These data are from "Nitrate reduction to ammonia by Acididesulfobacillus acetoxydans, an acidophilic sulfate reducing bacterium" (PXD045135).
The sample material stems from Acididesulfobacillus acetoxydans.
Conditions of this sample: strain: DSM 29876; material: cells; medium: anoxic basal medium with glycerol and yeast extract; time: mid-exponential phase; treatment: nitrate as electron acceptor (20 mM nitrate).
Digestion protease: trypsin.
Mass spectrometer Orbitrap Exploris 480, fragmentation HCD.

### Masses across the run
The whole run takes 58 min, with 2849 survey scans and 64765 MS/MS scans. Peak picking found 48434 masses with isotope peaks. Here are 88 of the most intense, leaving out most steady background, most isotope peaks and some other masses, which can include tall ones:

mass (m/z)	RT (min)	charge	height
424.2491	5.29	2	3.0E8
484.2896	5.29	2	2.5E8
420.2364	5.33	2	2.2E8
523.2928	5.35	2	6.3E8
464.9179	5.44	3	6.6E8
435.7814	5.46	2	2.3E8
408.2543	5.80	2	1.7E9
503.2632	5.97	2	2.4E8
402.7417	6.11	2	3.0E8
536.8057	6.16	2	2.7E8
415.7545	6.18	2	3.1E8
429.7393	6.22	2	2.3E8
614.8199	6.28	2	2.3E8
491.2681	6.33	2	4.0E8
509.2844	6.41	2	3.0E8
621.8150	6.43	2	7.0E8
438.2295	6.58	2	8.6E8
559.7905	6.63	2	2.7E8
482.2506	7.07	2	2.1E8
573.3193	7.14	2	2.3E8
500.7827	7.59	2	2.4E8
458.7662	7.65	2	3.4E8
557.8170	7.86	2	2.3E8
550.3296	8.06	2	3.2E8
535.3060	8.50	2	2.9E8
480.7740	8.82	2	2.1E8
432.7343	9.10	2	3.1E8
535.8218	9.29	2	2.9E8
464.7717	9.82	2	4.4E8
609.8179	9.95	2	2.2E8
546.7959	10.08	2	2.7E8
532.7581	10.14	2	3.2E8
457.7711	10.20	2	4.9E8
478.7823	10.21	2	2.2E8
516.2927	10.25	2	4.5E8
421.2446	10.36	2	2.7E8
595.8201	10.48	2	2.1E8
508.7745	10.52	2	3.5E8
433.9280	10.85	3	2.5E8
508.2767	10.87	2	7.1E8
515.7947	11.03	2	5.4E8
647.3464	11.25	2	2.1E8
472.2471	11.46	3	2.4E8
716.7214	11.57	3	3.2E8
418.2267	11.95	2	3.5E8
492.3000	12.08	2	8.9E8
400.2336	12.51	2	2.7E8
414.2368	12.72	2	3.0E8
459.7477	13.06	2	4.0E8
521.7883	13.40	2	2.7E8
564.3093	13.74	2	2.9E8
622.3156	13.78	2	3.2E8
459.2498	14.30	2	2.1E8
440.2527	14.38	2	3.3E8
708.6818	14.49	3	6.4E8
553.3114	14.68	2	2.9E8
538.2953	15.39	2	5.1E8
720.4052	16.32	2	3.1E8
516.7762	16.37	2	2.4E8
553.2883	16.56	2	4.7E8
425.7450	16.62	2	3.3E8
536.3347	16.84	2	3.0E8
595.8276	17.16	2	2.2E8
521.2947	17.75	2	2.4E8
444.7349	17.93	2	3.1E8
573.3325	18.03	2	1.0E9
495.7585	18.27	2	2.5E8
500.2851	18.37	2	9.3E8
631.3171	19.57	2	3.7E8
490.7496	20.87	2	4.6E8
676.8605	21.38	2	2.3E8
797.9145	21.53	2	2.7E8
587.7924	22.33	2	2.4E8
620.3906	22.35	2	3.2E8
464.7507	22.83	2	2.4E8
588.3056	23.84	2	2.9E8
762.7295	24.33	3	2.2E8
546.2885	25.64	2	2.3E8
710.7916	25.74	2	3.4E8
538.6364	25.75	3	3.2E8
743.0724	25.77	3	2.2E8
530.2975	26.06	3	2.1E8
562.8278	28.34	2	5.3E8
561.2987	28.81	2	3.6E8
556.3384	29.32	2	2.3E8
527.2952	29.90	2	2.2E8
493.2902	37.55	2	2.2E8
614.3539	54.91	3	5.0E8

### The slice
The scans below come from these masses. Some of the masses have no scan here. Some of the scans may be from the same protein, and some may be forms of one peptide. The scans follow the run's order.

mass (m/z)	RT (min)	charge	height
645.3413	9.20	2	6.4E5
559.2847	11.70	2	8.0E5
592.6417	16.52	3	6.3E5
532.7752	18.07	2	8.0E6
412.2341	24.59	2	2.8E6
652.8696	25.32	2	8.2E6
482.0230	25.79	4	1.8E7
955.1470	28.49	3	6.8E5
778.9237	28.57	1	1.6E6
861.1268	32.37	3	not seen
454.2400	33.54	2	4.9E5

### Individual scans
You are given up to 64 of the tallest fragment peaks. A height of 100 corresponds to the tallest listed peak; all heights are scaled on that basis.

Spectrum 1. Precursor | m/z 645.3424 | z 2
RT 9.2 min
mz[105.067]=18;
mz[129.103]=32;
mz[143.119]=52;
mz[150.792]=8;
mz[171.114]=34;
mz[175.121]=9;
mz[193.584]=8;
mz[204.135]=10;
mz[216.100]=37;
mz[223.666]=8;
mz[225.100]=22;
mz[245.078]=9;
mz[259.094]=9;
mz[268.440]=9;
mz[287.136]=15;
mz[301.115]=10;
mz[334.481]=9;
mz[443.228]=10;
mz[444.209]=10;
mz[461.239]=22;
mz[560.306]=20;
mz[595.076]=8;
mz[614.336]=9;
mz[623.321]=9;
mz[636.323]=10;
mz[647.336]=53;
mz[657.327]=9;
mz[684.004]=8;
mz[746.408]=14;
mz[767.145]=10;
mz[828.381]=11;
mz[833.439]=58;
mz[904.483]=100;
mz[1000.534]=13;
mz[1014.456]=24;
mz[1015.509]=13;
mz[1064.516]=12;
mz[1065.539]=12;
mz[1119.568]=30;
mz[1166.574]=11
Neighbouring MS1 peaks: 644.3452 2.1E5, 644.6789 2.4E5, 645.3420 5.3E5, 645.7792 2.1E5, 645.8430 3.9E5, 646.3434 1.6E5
Peptide matches:
- AVSQASVSVQEGK (0.99)
From: Glutamate-ammonia ligase (DEACI_1898, A0A8S0WND1)
Fragment assignments:
904.483  y9
833.439  y8
647.336  y6
143.119  a2
216.100  internal SQ
171.114  b2
129.103  y1-H2O
1119.568  y11
461.239  y4
560.306  y5
287.136  internal SQA
746.408  y7
1015.509  y10-NH3
204.135  y2
444.209  y4-NH3
443.228  y4-H2O

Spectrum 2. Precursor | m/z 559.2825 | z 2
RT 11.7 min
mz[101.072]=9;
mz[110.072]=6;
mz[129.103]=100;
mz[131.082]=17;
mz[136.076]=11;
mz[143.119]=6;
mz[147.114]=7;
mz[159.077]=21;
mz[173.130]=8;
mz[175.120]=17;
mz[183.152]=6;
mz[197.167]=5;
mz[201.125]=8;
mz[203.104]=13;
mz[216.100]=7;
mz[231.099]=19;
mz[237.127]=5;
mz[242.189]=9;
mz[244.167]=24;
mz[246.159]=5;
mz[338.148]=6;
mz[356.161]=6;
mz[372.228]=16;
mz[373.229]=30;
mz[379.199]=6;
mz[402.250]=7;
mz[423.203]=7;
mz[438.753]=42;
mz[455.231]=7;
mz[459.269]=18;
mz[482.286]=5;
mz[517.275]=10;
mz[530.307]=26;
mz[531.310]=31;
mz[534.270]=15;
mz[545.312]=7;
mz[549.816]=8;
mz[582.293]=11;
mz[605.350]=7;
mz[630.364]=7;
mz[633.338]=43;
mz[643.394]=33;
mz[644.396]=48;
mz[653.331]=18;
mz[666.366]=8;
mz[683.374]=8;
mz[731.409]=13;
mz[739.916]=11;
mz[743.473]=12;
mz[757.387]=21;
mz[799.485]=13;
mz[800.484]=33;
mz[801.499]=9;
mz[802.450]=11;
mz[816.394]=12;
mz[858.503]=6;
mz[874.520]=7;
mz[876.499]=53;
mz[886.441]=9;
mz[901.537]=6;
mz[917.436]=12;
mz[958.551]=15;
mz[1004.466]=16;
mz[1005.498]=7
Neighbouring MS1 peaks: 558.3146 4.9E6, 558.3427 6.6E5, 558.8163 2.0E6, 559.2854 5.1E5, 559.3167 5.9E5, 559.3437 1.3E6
Peptide matches:
- ISTYASYGQK (0.90)
From: YeeE/YedE family protein (DEACI_1010, A0A8S0XVK9)
Fragment assignments:
129.103  y1-H2O
653.331  y6
1004.466  y9
917.436  y8
816.394  y7
136.076  Y immonium
582.293  y5
101.072  Q immonium
173.130  a2
201.125  b2
147.114  y1

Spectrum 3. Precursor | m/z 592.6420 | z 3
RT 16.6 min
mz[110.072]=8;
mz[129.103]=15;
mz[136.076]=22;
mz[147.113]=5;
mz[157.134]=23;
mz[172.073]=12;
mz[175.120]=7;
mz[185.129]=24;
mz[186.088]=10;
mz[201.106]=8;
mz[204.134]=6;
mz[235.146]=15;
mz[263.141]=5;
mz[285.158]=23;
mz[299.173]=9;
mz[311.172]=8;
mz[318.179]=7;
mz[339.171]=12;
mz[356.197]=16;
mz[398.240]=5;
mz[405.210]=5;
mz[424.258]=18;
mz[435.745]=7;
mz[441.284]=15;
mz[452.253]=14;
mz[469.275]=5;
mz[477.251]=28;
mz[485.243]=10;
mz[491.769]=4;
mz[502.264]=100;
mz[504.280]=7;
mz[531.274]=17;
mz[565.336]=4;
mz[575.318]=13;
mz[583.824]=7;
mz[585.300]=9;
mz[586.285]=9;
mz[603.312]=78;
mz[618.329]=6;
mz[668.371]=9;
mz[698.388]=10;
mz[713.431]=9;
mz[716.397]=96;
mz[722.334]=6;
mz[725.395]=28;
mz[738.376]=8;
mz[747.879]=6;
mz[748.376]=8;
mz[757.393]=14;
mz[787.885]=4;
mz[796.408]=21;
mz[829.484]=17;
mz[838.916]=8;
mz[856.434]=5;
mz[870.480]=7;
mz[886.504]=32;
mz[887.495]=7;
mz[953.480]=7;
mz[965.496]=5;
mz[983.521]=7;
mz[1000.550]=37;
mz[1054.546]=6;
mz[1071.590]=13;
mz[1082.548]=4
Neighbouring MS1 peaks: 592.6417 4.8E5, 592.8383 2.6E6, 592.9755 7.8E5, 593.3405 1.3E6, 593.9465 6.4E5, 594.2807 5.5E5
Peptide matches:
- VYTDKFGNLYAGKDGK (0.90)
From: Peptidase M42, domain 2 (DEACI_2551, A0A8S0WZA5)
Fragment assignments:
136.076  Y immonium
129.103  y1-H2O
235.146  a2
757.393  y14++
575.318  y6
585.300  y11++
838.916  y15++
738.376  y7
748.376  y14-H2O++
504.280  y5
204.134  y2
263.141  b2
147.113  y1
965.496  y9
Likely co-fragmented peptide: LANGLLTPSNGK (2+), giving b2 185.129, b3 299.173, y3 318.179, y4 405.210, b5 469.275, y5 502.264, y6 603.312, y7 716.397, y8 829.484, y9 886.504, y10 1000.550

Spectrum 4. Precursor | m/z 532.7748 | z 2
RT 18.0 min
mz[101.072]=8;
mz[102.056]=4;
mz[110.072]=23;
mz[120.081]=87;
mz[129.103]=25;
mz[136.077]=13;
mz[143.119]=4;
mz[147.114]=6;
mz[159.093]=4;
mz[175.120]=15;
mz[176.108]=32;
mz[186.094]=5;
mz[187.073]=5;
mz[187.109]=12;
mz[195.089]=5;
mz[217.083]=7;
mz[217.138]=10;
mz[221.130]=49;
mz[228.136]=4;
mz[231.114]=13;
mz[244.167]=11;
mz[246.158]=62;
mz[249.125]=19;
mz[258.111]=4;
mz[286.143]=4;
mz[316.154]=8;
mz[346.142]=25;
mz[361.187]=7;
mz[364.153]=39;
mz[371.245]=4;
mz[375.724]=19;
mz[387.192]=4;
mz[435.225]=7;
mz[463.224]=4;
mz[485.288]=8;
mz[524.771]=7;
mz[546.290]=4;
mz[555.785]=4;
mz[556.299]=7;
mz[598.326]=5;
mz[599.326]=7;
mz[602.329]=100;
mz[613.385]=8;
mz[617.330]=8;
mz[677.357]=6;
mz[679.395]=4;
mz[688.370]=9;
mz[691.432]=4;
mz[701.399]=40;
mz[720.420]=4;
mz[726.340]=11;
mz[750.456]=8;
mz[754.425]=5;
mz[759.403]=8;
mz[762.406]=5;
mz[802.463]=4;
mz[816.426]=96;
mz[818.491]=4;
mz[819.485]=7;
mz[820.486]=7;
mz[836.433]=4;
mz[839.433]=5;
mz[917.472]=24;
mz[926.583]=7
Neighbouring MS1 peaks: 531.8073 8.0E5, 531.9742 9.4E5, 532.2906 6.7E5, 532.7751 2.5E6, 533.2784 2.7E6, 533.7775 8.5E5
Peptide matches:
- FTDVAGIDAR (0.99)
From: Peptidase M42, domain 2 (DEACI_2551, A0A8S0WZA5)
Fragment assignments:
602.329  y6
816.426  y8
120.081  F immonium
246.158  y2
221.130  a2
701.399  y7
364.153  b3
346.142  b3-H2O
917.472  y9
249.125  b2
175.120  y1
231.114  b2-H2O
316.154  internal TDV
435.225  a4
361.187  y3
217.083  internal TD
187.073  internal DA
387.192  internal TDVA
228.136  internal VAG
286.143  internal DVA
463.224  b4

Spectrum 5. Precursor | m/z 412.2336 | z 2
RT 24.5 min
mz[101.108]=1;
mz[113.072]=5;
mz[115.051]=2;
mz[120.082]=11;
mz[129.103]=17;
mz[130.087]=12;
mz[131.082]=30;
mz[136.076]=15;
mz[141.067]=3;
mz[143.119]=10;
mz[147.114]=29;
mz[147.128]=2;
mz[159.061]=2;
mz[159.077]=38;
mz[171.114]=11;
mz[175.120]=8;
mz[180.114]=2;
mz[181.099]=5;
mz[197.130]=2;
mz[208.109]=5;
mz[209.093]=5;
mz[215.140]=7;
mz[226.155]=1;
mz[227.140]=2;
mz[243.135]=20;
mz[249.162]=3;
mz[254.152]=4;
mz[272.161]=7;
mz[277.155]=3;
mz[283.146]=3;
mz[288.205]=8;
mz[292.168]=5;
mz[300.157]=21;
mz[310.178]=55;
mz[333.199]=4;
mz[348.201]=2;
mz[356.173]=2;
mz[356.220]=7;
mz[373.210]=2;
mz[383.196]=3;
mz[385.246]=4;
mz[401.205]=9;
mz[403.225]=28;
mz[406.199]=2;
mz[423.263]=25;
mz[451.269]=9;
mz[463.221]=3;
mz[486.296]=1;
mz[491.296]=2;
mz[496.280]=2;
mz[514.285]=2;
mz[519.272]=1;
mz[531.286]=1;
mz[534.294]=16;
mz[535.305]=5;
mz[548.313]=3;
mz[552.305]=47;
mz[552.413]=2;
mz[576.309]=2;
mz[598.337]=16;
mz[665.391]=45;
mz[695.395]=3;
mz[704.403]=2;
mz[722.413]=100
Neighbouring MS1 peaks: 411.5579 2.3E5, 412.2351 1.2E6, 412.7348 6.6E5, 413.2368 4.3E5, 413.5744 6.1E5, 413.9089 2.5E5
Peptide matches:
- TVALYEK (0.55)
From: Glutamate-ammonia ligase (DEACI_1898, A0A8S0WND1), if the peptide is right
Fragment assignments:
722.413  y6
552.305  y4
147.114  y1
403.225  prec-H2O++
129.103  y1-H2O
534.294  y4-H2O
136.076  Y immonium
130.087  y1-NH3
272.161  b3
254.152  b3-H2O
385.246  b4
548.313  b5
704.403  y6-H2O
406.199  internal LYE
101.108  K immonium

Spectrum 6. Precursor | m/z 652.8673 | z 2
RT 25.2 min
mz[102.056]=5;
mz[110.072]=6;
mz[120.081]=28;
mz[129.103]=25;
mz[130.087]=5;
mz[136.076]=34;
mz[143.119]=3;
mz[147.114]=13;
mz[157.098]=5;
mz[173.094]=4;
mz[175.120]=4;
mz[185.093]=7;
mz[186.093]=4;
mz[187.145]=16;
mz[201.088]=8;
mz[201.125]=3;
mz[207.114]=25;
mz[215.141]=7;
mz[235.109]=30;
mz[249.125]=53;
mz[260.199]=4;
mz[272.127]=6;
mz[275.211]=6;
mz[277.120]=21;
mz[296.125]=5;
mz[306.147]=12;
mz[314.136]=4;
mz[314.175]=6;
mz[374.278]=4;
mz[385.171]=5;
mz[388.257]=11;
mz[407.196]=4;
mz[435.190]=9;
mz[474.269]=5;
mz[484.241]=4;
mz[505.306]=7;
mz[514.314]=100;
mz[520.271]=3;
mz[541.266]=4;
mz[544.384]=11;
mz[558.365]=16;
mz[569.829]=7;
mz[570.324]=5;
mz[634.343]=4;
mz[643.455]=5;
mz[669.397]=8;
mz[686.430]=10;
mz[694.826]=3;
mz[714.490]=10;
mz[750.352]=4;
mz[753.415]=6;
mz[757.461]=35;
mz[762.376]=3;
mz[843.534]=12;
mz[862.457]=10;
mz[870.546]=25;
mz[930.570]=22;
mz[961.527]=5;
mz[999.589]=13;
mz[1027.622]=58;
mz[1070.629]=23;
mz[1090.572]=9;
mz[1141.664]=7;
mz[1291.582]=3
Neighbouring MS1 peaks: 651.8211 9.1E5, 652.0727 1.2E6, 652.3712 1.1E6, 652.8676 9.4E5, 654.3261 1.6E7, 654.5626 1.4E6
Peptide matches:
- YAAELAQGIGAIK (0.99)
From: Glutamate-ammonia ligase (DEACI_1898, A0A8S0WND1)
Fragment assignments:
757.461  y8
136.076  Y immonium
235.109  b2
207.114  a2
129.103  y1-H2O
870.546  y9
1070.629  y11
558.365  y6
147.114  y1
999.589  y10
306.147  b3
388.257  y4
686.430  y7
435.190  b4
669.397  y7-NH3
1141.664  y12
314.175  internal AEL
272.127  internal AAE
102.056  E immonium
130.087  y1-NH3
260.199  y2
407.196  a4

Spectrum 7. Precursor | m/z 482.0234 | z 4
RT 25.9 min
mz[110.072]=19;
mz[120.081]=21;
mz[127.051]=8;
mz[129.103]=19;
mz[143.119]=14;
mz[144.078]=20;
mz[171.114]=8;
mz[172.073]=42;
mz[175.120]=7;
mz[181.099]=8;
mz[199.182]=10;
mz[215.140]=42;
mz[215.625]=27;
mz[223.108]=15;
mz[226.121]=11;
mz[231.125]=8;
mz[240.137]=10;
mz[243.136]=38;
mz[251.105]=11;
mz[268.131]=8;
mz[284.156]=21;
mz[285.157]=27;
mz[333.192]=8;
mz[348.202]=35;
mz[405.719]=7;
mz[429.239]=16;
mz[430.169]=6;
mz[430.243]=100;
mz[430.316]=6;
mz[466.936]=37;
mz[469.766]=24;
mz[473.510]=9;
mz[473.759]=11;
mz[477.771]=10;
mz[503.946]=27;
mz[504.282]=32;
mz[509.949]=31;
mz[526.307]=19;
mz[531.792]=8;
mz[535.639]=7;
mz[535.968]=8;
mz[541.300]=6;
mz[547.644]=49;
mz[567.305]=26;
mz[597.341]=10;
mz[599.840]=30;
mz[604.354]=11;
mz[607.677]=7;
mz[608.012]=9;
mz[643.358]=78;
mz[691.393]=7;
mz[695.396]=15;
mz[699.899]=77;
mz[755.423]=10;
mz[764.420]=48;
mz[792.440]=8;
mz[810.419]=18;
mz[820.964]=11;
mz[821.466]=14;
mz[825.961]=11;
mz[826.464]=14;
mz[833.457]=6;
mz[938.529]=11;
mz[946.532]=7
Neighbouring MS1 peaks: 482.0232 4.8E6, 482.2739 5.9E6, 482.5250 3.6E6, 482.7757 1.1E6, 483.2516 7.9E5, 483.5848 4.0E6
Peptide matches:
- NGLLELSFLKDKHPSAR (0.99)
From: Hsp20/alpha crystallin family (DEACI_1745, A0A8S0X6J1)
Fragment assignments:
430.243  y4
643.358  y11++
699.899  y12++
547.644  y14+++
764.420  y13++
172.073  b2
215.140  internal LE-CO
243.136  internal LE
466.936  y12+++
348.202  y6++
504.282  internal FLKD
509.949  y13+++
599.840  y10++
215.625  y4++
285.157  b3
567.305  y5
469.766  y8++
284.156  y5++
120.081  F immonium
144.078  a2
110.072  H immonium
526.307  y9++
810.419  y7
429.239  y11+++
695.396  y6
143.119  internal GL-CO
821.466  y14++ M+1
820.964  y14++
604.354  y16+++
938.529  y8
477.771  prec-NH3++++
755.423  y13-H2O++
171.114  internal GL
268.131  b3-NH3
333.192  y3
175.120  y1
405.719  y7++
691.393  y12-NH3++

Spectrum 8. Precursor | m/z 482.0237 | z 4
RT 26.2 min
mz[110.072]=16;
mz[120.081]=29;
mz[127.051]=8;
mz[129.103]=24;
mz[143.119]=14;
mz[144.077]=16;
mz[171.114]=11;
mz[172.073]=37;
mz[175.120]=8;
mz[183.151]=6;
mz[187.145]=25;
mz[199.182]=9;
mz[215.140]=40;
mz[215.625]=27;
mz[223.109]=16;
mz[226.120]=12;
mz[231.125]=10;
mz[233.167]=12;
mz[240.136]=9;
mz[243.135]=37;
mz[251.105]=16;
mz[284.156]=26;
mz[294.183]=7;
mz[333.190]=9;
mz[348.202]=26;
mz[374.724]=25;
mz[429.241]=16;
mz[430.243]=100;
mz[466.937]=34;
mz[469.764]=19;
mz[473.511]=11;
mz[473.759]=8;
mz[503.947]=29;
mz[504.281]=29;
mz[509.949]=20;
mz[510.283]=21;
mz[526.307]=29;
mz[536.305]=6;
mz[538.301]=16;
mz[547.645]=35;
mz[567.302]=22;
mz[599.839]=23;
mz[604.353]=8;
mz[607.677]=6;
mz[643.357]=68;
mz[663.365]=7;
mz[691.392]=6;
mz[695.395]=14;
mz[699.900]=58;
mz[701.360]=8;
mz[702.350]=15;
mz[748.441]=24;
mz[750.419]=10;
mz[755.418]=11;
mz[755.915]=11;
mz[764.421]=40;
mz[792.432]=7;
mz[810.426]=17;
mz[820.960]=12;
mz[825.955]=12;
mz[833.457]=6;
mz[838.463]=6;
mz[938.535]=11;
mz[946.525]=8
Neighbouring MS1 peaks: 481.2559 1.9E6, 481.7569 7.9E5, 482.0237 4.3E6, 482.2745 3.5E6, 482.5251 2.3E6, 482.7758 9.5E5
The same precursor as scan 7 and at about the same time. Recurring here: that scan's y11+++, y12++, y12+++, y13++, y13+++, y14++, y14+++ and y16+++.
Peptide matches:
- NGLLELSFLKDKHPSAR (0.99)
From: Hsp20/alpha crystallin family (DEACI_1745, A0A8S0X6J1)
Fragment assignments:
430.243  y4
643.357  y11++
699.900  y12++
215.140  internal LE-CO
764.421  y13++
172.073  b2
243.135  internal LE
547.645  y14+++
466.937  y12+++
504.281  internal FLKD
526.307  y9++
120.081  F immonium
215.625  y4++
348.202  y6++
284.156  y5++
599.839  y10++
567.302  y5
510.283  y13+++ M+1
509.949  y13+++
469.764  y8++
810.426  y7
110.072  H immonium
144.077  a2
429.241  y11+++
143.119  internal GL-CO
695.395  y6
820.960  y14++
171.114  internal GL
755.915  y13-NH3++
755.418  y13-H2O++
333.190  y3
604.353  y16+++
175.120  y1
691.392  y12-NH3++

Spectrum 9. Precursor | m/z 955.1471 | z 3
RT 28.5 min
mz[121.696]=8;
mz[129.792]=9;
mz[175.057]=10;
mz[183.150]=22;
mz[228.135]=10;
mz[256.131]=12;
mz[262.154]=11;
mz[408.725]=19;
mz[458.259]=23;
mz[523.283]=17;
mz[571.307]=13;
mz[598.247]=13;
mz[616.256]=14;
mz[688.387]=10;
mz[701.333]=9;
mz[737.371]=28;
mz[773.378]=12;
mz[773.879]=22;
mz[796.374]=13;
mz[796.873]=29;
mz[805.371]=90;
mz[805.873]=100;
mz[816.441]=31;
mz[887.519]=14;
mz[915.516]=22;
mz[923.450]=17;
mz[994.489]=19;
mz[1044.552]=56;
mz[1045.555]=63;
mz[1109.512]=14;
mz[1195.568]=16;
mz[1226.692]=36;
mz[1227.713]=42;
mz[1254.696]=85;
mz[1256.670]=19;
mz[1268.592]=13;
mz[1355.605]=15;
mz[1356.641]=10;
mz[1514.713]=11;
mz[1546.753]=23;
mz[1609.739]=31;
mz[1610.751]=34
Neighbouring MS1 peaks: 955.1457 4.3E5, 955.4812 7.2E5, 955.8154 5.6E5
Peptide matches:
- SARLPYQVEPIPGTSGTDAWTM[Oxidation]QVSR (0.90)
From: Peptidase M42, domain 2 (DEACI_2551, A0A8S0WZA5)
Fragment assignments:
805.873  y15++ M+1
805.371  y15++
1254.696  b11
1045.555  b9 M+1
1044.552  b9
1226.692  a11
1610.751  y15 M+1
1609.739  y15
816.441  b7
737.371  y6
458.259  b8++
915.516  b8
773.879  y15-CH4SO++ M+1
994.489  y8
408.725  b7++
923.450  y7
887.519  a8
1109.512  y9
571.307  b10++
796.374  y15-H2O++
773.378  y15-CH4SO++
256.131  internal PGT
262.154  y2
228.135  internal QV
688.387  b6

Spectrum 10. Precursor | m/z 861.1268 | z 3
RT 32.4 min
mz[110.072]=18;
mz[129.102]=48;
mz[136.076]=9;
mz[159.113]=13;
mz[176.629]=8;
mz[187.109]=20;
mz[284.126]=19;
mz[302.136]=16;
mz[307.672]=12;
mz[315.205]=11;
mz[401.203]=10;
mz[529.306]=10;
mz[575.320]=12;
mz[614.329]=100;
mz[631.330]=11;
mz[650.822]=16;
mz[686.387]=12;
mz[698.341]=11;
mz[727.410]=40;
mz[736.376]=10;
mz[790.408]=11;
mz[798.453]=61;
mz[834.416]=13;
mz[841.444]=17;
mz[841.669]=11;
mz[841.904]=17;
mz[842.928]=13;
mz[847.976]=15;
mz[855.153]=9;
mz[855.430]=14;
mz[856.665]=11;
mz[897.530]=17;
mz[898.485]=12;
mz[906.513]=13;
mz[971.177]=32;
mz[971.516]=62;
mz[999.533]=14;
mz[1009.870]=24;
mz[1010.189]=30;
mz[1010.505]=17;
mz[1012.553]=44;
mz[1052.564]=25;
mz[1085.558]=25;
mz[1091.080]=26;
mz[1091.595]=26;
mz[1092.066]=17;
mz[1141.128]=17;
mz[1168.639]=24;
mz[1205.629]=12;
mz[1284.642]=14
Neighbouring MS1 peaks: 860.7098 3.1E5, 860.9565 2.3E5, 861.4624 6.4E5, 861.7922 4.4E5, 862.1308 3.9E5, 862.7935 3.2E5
Peptide matches:
- ATEVGQALRMENLGVDVALPAEAAR (0.90)
From: Peptidase M42, domain 2 (DEACI_2551, A0A8S0WZA5)
Fragment assignments:
614.329  y6
798.453  y8
1012.553  y10
727.410  y7
1091.080  y21++
1168.639  y12
284.126  b3-H2O
897.530  y9
650.822  b12++
302.136  b3
855.430  prec-NH3+++
842.928  b16++
834.416  b16-NH3++
307.672  y6++
401.203  b4

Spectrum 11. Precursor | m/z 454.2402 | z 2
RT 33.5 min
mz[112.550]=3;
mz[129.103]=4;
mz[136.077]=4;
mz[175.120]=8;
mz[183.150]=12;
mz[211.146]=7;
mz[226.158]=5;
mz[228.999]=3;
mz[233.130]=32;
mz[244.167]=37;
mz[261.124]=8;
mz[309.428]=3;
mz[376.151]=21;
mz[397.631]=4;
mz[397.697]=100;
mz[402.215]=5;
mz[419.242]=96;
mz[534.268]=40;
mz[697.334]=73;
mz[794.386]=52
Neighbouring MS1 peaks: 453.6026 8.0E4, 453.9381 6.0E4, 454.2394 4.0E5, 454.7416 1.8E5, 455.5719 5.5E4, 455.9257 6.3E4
Peptide matches:
- IPYDPFR (0.99)
From: Hsp20/alpha crystallin family (DEACI_1745, A0A8S0X6J1)
Fragment assignments:
397.697  y6++
419.242  y3
697.334  y5
794.386  y6
534.268  y4
233.130  internal PY-CO
376.151  internal PYD
183.150  a2
261.124  internal PY
175.120  y1
211.146  b2
402.215  y3-NH3
136.077  Y immonium

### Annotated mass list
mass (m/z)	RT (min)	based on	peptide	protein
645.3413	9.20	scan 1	AVSQASVSVQEGK	Glutamate-ammonia ligase (A0A8S0WND1)
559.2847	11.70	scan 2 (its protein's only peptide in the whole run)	ISTYASYGQK	YeeE/YedE family protein (A0A8S0XVK9) (rests on one peptide)
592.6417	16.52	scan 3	VYTDKFGNLYAGKDGK	Peptidase M42, domain 2 (A0A8S0WZA5)
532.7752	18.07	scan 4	FTDVAGIDAR	Peptidase M42, domain 2 (A0A8S0WZA5)
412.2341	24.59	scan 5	TVALYEK (uncertain)	Glutamate-ammonia ligase (A0A8S0WND1), if the peptide is right
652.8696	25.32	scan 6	YAAELAQGIGAIK	Glutamate-ammonia ligase (A0A8S0WND1)
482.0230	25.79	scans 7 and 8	NGLLELSFLKDKHPSAR	Hsp20/alpha crystallin family (A0A8S0X6J1)
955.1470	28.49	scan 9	SARLPYQVEPIPGTSGTDAWTM[Oxidation]QVSR	Peptidase M42, domain 2 (A0A8S0WZA5)
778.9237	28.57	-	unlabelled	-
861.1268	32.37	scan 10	ATEVGQALRMENLGVDVALPAEAAR	Peptidase M42, domain 2 (A0A8S0WZA5)
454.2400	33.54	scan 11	IPYDPFR	Hsp20/alpha crystallin family (A0A8S0X6J1)

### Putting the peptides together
- Scans 1 and 6: 2 peptides of Glutamate-ammonia ligase (DEACI_1898, A0A8S0WND1). These scans cover residues 595-620 of its 697 residues. Scan 5 may belong here too.
- Scans 3, 4, 9 and 10: 4 peptides of Peptidase M42, domain 2 (DEACI_2551, A0A8S0WZA5). These scans cover residues 44-59, 89-98, 127-151 and 276-301 of its 352 residues.
- Scans 7, 8 and 11: 2 peptides of Hsp20/alpha crystallin family (DEACI_1745, A0A8S0X6J1). These scans cover residues 4-10 and 119-135 of its 142 residues.